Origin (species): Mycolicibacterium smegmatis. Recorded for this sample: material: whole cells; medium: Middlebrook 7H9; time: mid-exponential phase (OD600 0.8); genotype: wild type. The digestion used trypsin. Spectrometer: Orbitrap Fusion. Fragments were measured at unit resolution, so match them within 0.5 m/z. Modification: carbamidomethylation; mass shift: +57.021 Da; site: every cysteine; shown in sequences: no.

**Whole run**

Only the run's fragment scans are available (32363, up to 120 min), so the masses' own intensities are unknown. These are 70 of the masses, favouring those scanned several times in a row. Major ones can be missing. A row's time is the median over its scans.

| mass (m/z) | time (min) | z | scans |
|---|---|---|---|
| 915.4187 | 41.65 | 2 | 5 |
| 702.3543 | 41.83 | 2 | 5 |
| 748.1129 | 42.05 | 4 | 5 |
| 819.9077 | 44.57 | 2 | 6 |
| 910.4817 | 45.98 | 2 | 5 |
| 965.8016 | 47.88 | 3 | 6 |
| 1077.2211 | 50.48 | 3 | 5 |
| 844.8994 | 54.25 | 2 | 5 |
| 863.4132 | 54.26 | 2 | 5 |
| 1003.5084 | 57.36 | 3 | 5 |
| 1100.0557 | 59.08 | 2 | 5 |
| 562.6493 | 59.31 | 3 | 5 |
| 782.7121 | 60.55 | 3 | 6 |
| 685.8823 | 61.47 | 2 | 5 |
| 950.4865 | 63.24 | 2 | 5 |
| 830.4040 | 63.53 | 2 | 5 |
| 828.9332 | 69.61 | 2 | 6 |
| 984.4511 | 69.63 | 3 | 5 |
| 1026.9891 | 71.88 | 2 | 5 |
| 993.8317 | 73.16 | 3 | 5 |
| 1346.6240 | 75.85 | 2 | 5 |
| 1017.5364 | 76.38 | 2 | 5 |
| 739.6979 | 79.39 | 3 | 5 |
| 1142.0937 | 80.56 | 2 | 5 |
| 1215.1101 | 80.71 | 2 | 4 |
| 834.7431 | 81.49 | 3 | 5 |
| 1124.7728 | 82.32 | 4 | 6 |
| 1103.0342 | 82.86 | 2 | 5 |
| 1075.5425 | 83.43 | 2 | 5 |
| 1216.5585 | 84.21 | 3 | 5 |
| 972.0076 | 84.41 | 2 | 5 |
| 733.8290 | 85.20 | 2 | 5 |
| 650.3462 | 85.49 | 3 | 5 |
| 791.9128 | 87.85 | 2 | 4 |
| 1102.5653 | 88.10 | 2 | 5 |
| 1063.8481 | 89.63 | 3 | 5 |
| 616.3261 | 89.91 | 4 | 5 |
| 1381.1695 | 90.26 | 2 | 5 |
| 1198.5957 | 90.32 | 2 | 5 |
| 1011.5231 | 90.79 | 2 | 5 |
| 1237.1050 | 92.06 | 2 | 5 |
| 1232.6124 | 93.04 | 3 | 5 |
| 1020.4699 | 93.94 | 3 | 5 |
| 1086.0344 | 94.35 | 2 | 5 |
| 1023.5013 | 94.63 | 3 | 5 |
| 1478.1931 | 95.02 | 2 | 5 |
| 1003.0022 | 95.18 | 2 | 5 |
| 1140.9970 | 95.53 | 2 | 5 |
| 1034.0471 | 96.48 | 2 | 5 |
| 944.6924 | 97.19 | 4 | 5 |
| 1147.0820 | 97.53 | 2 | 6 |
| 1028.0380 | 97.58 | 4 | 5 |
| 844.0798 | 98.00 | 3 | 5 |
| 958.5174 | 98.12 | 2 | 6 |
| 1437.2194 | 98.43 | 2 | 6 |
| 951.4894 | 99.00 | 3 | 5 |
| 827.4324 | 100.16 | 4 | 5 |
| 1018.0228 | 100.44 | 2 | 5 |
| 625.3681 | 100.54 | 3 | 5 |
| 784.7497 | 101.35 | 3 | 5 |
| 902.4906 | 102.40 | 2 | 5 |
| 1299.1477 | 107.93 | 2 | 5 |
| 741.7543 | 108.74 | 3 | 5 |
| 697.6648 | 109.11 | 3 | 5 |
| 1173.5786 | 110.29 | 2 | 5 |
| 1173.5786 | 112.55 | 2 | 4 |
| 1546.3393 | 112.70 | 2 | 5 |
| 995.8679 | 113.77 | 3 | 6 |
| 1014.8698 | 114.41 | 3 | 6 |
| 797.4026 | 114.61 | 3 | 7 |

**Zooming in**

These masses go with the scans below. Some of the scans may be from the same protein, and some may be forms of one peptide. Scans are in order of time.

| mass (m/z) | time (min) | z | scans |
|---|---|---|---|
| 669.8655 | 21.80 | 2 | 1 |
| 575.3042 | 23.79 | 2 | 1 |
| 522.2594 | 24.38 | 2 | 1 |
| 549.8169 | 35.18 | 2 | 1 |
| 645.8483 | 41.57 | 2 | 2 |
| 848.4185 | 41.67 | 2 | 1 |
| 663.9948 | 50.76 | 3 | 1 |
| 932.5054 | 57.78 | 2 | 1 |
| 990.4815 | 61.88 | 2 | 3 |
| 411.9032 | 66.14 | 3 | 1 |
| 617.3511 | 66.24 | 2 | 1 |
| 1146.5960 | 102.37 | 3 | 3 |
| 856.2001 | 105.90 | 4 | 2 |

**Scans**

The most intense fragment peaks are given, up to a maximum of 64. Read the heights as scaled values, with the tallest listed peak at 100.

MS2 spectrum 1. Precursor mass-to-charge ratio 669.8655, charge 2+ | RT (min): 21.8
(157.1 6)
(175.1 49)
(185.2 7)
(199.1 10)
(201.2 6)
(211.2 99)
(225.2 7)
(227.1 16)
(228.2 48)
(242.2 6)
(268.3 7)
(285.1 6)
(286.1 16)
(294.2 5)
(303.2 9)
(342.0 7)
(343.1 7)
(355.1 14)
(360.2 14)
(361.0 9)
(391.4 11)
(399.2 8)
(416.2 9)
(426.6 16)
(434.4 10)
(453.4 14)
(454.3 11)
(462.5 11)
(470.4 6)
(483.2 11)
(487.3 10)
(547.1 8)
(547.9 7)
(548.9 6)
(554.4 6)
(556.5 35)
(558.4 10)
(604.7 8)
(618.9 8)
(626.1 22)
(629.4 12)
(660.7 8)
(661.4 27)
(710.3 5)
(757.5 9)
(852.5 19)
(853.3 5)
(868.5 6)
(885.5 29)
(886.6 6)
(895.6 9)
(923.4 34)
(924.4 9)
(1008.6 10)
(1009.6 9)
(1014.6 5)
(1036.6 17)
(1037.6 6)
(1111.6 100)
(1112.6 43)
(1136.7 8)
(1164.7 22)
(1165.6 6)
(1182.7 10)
Ions assigned: 175.1 (y1), 303.2 (y2), 416.2 (y3), 487.3 (y4), 558.4 (y5), 629.4 (y6), 757.5 (y7), 885.5 (y8), 1014.6 (y9), 1111.6 (y10), 556.5 (y10^2), 228.2 (b2), 454.3 (b4), 710.3 (b6), 391.4 (b7^2), 852.5 (b8), 923.4 (b9), 462.5 (b9^2), 1036.6 (b10), 1164.7 (b11), 157.1 (y1-H2O), 285.1 (y2-H2O), 286.1 (y2-NH3), 399.2 (y3-NH3), 470.4 (y4-NH3), 868.5 (y8-NH3), 211.2 (b2-NH3), 554.4 (a5), 1008.6 (a10), 1136.7 (a11), 853.3 (b8 iso1), 886.6 (y8 iso1), 924.4 (b9 iso1), 1037.6 (b10 iso1), 1112.6 (y10 iso1), 1165.6 (b11 iso1)
Top candidate: ARPEQQAAALQR
How sure: 99%

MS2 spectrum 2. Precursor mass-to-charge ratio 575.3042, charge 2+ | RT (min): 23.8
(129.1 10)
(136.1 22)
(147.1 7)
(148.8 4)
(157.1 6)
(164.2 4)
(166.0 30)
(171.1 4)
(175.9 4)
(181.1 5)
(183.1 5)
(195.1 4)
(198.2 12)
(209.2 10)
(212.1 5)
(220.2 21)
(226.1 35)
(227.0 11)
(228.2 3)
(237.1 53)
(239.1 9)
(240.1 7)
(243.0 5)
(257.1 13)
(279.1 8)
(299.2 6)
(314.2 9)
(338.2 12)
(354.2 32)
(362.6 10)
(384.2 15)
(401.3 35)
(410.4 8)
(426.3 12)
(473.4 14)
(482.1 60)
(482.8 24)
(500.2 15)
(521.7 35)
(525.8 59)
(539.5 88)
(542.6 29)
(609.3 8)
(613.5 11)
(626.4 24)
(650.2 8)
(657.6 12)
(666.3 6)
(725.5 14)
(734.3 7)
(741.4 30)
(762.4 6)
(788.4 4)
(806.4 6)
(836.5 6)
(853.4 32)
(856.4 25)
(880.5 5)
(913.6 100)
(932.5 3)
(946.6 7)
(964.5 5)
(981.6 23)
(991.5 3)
Ions assigned: 401.3 (y3), 500.2 (y4), 613.5 (y5), 741.4 (y6), 856.4 (y7), 913.6 (y8), 525.8 (y9^2), 237.1 (b2), 650.2 (b6), 157.1 (y1-H2O), 384.2 (y3-NH3), 209.2 (a2)
Top candidate: VHGDQIVPER
How sure: 99%

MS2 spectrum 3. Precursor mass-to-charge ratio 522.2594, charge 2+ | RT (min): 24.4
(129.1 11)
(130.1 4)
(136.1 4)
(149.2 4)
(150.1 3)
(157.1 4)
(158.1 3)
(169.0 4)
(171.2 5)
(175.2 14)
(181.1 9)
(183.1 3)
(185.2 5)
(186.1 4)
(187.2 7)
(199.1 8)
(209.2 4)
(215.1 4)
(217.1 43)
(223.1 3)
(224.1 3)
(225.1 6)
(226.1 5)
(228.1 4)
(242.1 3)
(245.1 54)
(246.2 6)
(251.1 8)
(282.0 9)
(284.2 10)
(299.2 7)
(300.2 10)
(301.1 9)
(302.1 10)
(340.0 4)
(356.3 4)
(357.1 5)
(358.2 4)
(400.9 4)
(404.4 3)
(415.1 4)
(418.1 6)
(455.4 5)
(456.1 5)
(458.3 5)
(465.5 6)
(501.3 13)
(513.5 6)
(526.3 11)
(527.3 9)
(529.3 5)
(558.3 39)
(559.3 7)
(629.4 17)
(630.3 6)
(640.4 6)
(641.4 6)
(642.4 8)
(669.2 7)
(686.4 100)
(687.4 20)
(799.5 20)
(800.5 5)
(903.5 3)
Ions assigned: 175.2 (y1), 501.3 (y4), 558.3 (y5), 629.4 (y6), 686.4 (y7), 799.5 (y8), 245.1 (b2), 358.2 (b3), 415.1 (b4), 640.4 (b7), 217.1 (a2), 458.3 (a5), 559.3 (y5 iso1), 630.3 (y6 iso1), 687.4 (y7 iso1), 800.5 (y8 iso1)
Top candidate: DELGAGPQTR
How sure: 99%

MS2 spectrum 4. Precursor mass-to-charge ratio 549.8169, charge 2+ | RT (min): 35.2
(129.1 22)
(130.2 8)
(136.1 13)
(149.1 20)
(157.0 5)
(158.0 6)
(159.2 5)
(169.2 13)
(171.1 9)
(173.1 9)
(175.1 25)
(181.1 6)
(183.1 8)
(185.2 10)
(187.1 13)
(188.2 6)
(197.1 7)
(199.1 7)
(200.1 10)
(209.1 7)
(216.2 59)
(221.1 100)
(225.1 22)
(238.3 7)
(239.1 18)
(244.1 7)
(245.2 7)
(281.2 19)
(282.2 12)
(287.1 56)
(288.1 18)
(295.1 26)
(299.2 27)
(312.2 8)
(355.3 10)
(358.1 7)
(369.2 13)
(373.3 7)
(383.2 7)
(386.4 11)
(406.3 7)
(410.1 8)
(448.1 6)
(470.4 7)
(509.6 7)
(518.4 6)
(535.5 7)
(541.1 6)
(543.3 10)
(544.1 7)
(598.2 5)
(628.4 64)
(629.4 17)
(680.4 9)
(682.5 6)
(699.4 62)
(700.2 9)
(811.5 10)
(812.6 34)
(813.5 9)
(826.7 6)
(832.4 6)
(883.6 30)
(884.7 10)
Ions assigned: 175.1 (y1), 628.4 (y6), 699.4 (y7), 812.6 (y8), 883.6 (y9), 216.2 (b2), 287.1 (b3), 682.5 (y7-NH3), 199.1 (b2-NH3), 383.2 (b4-NH3), 541.1 (precursor-H2O^2), 629.4 (y6 iso1), 700.2 (y7 iso1), 813.5 (y8 iso1), 884.7 (y9 iso1)
Top candidate: TNAIAPIAATR
How sure: 99%

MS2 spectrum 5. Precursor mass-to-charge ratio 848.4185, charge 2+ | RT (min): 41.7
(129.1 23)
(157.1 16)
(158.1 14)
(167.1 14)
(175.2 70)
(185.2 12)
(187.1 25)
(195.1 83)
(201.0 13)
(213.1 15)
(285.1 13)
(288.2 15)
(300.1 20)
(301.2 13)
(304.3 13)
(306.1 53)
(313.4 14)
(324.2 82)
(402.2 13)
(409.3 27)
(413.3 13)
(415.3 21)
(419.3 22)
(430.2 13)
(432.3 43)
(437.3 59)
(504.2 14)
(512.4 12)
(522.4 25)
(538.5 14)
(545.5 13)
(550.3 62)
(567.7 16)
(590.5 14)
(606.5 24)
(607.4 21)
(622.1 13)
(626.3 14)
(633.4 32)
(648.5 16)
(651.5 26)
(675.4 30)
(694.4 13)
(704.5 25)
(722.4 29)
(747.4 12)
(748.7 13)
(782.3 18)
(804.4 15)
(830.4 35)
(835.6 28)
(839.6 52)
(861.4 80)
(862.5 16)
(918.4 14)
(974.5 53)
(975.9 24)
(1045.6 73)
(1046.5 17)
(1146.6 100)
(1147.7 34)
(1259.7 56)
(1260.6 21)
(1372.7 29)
Ions assigned: 175.2 (y1), 304.3 (y2), 432.3 (y3), 675.4 (y5), 804.4 (y6), 861.4 (y7), 974.5 (y8), 1045.6 (y9), 1146.6 (y10), 1259.7 (y11), 1372.7 (y12), 195.1 (b2), 324.2 (b3), 437.3 (b4), 550.3 (b5), 651.5 (b6), 722.4 (b7), 835.6 (b8), 157.1 (y1-H2O), 415.3 (y3-NH3), 306.1 (b3-H2O), 419.3 (b4-H2O), 633.4 (b6-H2O), 704.5 (b7-H2O), 167.1 (a2), 409.3 (a4), 522.4 (a5), 694.4 (a7), 839.6 (precursor-H2O^2), 862.5 (y7 iso1), 1046.5 (y9 iso1), 1147.7 (y10 iso1), 1260.6 (y11 iso1)
Top candidate: HGELLTAIGEQDQER
How sure: 99%

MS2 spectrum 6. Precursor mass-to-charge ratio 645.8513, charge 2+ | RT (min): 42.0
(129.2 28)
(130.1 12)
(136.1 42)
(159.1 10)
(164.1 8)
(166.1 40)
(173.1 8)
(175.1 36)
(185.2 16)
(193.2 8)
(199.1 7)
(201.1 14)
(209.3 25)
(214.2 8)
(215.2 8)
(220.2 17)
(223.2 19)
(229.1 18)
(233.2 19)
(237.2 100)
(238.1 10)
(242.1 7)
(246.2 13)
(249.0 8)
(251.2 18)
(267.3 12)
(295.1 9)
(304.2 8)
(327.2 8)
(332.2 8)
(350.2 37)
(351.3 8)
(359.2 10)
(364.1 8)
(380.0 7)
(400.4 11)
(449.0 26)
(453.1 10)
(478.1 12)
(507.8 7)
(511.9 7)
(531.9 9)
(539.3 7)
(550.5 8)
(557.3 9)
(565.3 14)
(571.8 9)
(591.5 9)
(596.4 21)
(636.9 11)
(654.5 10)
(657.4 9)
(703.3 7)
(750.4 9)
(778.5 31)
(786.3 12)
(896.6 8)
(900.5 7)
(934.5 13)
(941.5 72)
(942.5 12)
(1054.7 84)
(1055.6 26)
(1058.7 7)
Ions assigned: 175.1 (y1), 778.5 (y7), 941.5 (y8), 1054.7 (y9), 596.4 (y10^2), 237.2 (b2), 350.2 (b3), 332.2 (b3-H2O), 209.3 (a2), 636.9 (precursor-H2O^2), 136.1 (imm(Y)), 351.3 (b3 iso1), 942.5 (y8 iso1), 1055.6 (y9 iso1)
Top candidate: VHLYGGYNVIR
How sure: 99%

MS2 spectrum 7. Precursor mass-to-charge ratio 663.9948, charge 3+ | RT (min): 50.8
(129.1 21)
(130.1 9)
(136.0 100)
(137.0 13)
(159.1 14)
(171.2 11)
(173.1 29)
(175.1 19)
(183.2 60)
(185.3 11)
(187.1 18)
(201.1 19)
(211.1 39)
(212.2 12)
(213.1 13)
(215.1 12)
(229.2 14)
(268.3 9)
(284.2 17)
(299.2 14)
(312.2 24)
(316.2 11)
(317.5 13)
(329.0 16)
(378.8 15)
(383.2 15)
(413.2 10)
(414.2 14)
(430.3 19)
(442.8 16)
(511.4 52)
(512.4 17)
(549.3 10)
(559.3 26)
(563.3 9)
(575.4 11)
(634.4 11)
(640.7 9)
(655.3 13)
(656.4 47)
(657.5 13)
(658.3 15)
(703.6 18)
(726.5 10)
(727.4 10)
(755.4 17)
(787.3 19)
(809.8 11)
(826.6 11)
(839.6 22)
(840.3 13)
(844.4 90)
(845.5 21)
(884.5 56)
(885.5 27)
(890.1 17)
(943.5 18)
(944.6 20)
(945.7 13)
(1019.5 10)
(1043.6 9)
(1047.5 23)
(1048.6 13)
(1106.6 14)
Ions assigned: 175.1 (y1), 430.3 (y4), 559.3 (y5), 658.3 (y6), 787.3 (y7), 844.4 (y8), 943.5 (y9), 1106.6 (y10), 299.2 (b3), 656.4 (b6), 755.4 (b7), 884.5 (b8), 442.8 (b8^2), 1047.5 (b9), 312.2 (y3-NH3), 413.2 (y4-NH3), 211.1 (b2-NH3), 129.1 (a1), 136.0 (imm(Y)), 657.5 (b6 iso1), 845.5 (y8 iso1), 885.5 (b8 iso1), 1048.6 (b9 iso1)
Top candidate: RAAPMEVEYVGEVETGPR
How sure: 99%

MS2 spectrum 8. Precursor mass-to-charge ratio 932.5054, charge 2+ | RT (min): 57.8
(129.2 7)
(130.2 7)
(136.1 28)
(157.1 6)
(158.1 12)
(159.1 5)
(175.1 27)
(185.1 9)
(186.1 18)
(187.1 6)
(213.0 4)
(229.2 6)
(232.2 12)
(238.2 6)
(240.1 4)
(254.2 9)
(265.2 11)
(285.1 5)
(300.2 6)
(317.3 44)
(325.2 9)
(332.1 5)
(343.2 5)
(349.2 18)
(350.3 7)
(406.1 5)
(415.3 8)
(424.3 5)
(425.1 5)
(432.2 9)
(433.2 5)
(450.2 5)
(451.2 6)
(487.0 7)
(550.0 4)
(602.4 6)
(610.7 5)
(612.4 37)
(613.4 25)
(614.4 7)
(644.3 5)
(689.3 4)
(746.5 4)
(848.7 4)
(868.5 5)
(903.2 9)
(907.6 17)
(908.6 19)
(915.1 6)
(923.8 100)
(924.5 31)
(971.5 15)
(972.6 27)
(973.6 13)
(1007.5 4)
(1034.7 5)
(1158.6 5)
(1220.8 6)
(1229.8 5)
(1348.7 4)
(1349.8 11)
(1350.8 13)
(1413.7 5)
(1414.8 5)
Ions assigned: 175.1 (y1), 317.3 (y3), 432.2 (y4), 644.3 (y6), 254.2 (b2), 1034.7 (b11), 1220.8 (b13), 157.1 (y1-H2O), 158.1 (y1-NH3), 229.2 (y2-NH3), 300.2 (y3-NH3), 415.3 (y4-NH3), 129.2 (a1), 451.2 (a5), 907.6 (a10), 923.8 (precursor-H2O^2)
Top candidate: RPGPALAGQSVGEVLDAAR
How sure: 90%

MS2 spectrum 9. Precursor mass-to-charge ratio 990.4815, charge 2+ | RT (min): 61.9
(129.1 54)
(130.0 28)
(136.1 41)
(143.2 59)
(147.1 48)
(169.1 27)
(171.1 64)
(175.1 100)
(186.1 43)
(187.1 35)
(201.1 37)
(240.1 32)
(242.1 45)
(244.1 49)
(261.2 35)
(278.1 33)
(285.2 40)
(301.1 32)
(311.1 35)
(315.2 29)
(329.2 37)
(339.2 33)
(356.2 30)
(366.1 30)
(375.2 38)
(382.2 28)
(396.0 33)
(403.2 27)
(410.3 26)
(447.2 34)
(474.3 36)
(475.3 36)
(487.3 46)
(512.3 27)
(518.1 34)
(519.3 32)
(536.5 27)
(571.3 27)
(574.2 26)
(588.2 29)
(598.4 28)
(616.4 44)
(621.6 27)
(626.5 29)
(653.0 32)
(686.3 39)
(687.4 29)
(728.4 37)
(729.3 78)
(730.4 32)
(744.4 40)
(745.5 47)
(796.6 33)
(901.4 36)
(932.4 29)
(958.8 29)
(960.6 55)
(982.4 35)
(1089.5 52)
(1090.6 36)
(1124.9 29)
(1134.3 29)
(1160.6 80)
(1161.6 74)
Ions assigned: 147.1 (y1), 487.3 (y4), 616.4 (y5), 687.4 (y6), 744.4 (y7), 960.6 (y9), 1089.5 (y10), 1160.6 (y11), 171.1 (b2), 242.1 (b3), 356.2 (b4), 129.1 (y1-H2O), 598.4 (y5-H2O), 536.5 (y10-H2O^2), 143.2 (a2), 136.1 (imm(Y)), 1090.6 (y10 iso1), 1161.6 (y11 iso1)
Top candidate: AVANYDSVAESEGAENIIK
How sure: 99%

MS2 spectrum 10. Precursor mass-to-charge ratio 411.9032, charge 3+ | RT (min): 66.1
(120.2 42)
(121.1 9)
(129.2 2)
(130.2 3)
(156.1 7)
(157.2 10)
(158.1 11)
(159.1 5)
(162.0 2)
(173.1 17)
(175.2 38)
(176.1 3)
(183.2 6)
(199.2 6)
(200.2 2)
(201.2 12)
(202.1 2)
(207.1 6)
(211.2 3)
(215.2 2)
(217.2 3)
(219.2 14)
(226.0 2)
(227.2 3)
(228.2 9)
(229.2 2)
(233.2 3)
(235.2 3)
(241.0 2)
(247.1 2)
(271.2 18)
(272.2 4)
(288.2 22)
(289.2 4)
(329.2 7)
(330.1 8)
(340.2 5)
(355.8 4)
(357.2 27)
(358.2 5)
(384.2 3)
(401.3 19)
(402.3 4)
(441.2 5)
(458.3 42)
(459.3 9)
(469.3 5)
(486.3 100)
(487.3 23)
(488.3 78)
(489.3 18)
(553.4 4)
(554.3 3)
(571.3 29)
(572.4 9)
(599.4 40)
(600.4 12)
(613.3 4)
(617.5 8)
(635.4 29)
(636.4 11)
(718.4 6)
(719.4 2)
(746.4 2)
Ions assigned: 175.2 (y1), 288.2 (y2), 401.3 (y3), 201.2 (y3^2), 488.3 (y4), 635.4 (y5), 228.2 (b2), 357.2 (b3), 486.3 (b4), 599.4 (b5), 746.4 (b6), 157.2 (y1-H2O), 158.1 (y1-NH3), 271.2 (y2-NH3), 340.2 (b3-NH3), 469.3 (b4-NH3), 329.2 (a3), 458.3 (a4), 120.2 (imm(F)), 358.2 (b3 iso1), 402.3 (y3 iso1), 487.3 (b4 iso1), 489.3 (y4 iso1), 600.4 (b5 iso1), 636.4 (y5 iso1)
Top candidate: RAEELFSLLR
How sure: 99%

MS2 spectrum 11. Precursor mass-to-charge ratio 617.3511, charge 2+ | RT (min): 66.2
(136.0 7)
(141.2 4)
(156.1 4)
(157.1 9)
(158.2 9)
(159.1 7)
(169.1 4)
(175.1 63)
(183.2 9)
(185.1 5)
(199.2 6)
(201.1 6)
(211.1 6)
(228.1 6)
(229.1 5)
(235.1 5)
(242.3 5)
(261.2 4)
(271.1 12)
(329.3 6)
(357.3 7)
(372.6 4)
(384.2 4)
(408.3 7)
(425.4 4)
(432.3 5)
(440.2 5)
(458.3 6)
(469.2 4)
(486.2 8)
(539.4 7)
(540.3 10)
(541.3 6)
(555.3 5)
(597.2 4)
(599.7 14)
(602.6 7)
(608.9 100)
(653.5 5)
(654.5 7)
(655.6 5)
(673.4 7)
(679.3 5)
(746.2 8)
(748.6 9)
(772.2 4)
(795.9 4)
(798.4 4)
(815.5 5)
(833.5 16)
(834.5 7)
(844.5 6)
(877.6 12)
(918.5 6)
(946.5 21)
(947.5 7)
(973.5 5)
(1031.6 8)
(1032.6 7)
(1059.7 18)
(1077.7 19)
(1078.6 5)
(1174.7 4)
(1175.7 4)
The same neutral mass as scan 10, in a different charge state and at about the same time. The peaks in common include that scan's b2, b3, b4 and y1.
Ions assigned: 175.1 (y1), 748.6 (y6), 877.6 (y7), 1077.7 (y9), 539.4 (y9^2), 228.1 (b2), 357.3 (b3), 486.2 (b4), 833.5 (b7), 946.5 (b8), 1059.7 (b9), 157.1 (y1-H2O), 384.2 (y3-NH3), 211.1 (b2-NH3), 469.2 (b4-NH3), 815.5 (b7-H2O), 329.3 (a3), 458.3 (a4), 918.5 (a8), 1031.6 (a9), 834.5 (b7 iso1), 947.5 (b8 iso1), 1078.6 (y9 iso1)
Top candidate: RAEELFSLLR
How sure: 99%

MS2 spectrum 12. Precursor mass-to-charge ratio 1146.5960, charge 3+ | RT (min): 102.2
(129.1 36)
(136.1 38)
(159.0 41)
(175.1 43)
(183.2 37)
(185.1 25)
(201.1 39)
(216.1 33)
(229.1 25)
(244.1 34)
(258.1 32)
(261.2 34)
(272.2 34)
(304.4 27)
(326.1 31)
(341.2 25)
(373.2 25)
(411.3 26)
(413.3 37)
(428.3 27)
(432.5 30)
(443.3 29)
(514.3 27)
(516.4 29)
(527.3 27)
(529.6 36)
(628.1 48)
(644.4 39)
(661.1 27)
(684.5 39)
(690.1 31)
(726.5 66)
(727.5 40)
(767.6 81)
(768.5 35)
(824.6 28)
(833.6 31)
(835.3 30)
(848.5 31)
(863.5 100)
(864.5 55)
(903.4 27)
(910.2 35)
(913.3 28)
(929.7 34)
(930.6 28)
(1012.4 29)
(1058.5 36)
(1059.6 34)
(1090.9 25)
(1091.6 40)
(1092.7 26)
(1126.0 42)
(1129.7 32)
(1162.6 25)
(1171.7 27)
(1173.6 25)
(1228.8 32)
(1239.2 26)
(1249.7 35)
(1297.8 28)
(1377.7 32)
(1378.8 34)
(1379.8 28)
Ions assigned: 175.1 (y1), 516.4 (y4), 726.5 (y6), 863.5 (y7), 432.5 (y7^2), 1091.6 (y9), 1162.6 (y10), 1249.7 (y11), 661.1 (y12^2), 1377.7 (y13), 229.1 (b2), 527.3 (b5), 1058.5 (b10), 1171.7 (b11), 767.6 (b14^2), 1129.7 (b22-H2O^2), 201.1 (a2), 272.2 (a3), 136.1 (imm(Y)), 727.5 (y6 iso1), 864.5 (y7 iso1), 1092.7 (y9 iso1), 1378.8 (y13 iso1)
Top candidate: VEAARPYAAEITNM[+15.9949]LTELAGASALDHPLLVER
How sure: 99%

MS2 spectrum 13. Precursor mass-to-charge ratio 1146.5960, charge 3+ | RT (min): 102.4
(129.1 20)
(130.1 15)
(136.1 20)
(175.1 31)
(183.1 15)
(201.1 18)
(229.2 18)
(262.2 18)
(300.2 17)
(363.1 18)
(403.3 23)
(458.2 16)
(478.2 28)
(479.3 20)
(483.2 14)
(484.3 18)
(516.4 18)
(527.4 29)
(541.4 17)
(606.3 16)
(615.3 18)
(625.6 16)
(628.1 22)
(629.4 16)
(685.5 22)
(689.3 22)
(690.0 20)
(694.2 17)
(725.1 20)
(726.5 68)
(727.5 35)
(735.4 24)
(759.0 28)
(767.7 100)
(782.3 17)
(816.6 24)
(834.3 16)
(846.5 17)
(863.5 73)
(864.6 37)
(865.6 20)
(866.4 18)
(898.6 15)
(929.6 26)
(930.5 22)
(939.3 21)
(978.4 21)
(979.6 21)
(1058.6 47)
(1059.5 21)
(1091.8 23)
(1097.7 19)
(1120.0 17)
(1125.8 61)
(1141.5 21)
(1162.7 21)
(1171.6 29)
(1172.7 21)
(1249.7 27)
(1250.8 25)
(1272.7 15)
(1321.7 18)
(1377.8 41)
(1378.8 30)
Same precursor as scan 12 and at about the same time. Recurring here: that scan's y1, y4, y6, y7, y9, y10, y11 and y13.
Ions assigned: 175.1 (y1), 403.3 (y3), 516.4 (y4), 629.4 (y5), 726.5 (y6), 863.5 (y7), 978.4 (y8), 1091.8 (y9), 1162.7 (y10), 1249.7 (y11), 625.6 (y11^2), 1377.8 (y13), 725.1 (y14^2), 229.2 (b2), 300.2 (b3), 527.4 (b5), 929.6 (b9), 1058.6 (b10), 1171.6 (b11), 1272.7 (b12), 767.7 (b14^2), 606.3 (b6-H2O), 201.1 (a2), 136.1 (imm(Y)), 727.5 (y6 iso1), 864.6 (y7 iso1), 1172.7 (b11 iso1), 1250.8 (y11 iso1), 1378.8 (y13 iso1)
Top candidate: VEAARPYAAEITNM[+15.9949]LTELAGASALDHPLLVER
How sure: 99%

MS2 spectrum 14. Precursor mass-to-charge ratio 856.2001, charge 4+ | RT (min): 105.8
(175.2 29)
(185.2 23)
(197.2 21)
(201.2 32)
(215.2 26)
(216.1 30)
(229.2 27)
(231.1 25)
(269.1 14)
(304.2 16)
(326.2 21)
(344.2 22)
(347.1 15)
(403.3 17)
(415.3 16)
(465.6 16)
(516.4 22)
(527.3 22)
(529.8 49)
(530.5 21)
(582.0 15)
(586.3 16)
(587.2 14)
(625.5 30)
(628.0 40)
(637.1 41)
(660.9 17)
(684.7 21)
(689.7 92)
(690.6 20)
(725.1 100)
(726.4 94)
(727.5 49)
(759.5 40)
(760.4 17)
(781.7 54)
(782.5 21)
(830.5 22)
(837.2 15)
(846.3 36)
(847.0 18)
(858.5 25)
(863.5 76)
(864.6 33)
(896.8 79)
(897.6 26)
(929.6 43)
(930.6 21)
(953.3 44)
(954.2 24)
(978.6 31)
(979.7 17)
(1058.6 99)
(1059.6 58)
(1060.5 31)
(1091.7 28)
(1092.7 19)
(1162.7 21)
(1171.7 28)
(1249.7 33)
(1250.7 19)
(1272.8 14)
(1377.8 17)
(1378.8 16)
Compared with scan 12, the neutral mass is about 15.99 Da lighter. Shared peaks include that scan's y4, y6, y7, y9, y10, y11, y12^2 and y13. Moved by the same mass, divided by the ion's charge: scan 12's b14^2 to 759.5.
Ions assigned: 175.2 (y1), 304.2 (y2), 403.3 (y3), 516.4 (y4), 726.4 (y6), 863.5 (y7), 978.6 (y8), 1091.7 (y9), 1162.7 (y10), 582.0 (y10^2), 1249.7 (y11), 625.5 (y11^2), 660.9 (y12^2), 1377.8 (y13), 689.7 (y13^2), 725.1 (y14^2), 781.7 (y15^2), 846.3 (y16^2), 896.8 (y17^2), 953.3 (y18^2), 229.2 (b2), 527.3 (b5), 858.5 (b8), 929.6 (b9), 465.6 (b9^2), 1058.6 (b10), 529.8 (b10^2), 1171.7 (b11), 586.3 (b11^2), 1272.8 (b12), 637.1 (b12^2), 759.5 (b14^2), 837.2 (y16-H2O^2), 201.2 (a2), 830.5 (a8), 727.5 (y6 iso1), 864.6 (y7 iso1), 930.6 (b9 iso1), 979.7 (y8 iso1), 1059.6 (b10 iso1), 1092.7 (y9 iso1), 1250.7 (y11 iso1), 1378.8 (y13 iso1)
Top candidate: VEAARPYAAEITNMLTELAGASALDHPLLVER
How sure: 99%

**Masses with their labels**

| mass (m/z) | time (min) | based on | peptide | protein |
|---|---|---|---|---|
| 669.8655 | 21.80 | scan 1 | ARPEQQAAALQR | Transcriptional regulator, GntR family protein (A0QZC9) |
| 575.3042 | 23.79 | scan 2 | VHGDQIVPER | TIGR03089 family protein (A0QTF6) |
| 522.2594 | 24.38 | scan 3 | DELGAGPQTR | TIGR03089 family protein (A0QTF6) |
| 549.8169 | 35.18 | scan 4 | TNAIAPIAATR | Short-chain dehydrogenase/reductase SDR (I7F4L2) |
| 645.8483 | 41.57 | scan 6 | VHLYGGYNVIR | Short-chain dehydrogenase/reductase SDR (I7F4L2) |
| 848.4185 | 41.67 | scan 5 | HGELLTAIGEQDQER | Transcriptional regulator, GntR family protein (A0QZC9) |
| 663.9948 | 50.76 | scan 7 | RAAPMEVEYVGEVETGPR | atpG |
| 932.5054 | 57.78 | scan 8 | RPGPALAGQSVGEVLDAAR | TIGR03089 family protein (A0QTF6) |
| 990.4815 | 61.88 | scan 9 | AVANYDSVAESEGAENIIK | Short-chain dehydrogenase/reductase SDR (I7F4L2) |
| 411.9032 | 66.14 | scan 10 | RAEELFSLLR | atpG |
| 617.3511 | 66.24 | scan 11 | RAEELFSLLR | atpG |
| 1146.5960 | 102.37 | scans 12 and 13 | VEAARPYAAEITNM[+15.9949]LTELAGASALDHPLLVER | atpG |
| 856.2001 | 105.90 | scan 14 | VEAARPYAAEITNMLTELAGASALDHPLLVER | atpG |

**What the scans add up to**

- Scans 1 and 5: 2 peptides of Transcriptional regulator, GntR family protein (MSMEG_3980, A0QZC9). These scans cover residues 97-108 and 176-190 of its 214 residues.
- Scans 2, 3 and 8: 3 peptides of TIGR03089 family protein (MSMEG_1823, A0QTF6). These scans cover residues 53-62 and 143-171 of its 234 residues.
- Scans 4, 6 and 9: 3 peptides of Short-chain dehydrogenase/reductase SDR (MSMEI_0093, I7F4L2). These scans cover residues 65-83, 121-131 and 188-198 of its 287 residues.
- Scans 7, 10, 11, 12, 13 and 14: 3 peptides of ATP synthase gamma chain (atpG, A0R201). These scans cover residues 40-71, 99-108 and 202-219 of its 307 residues.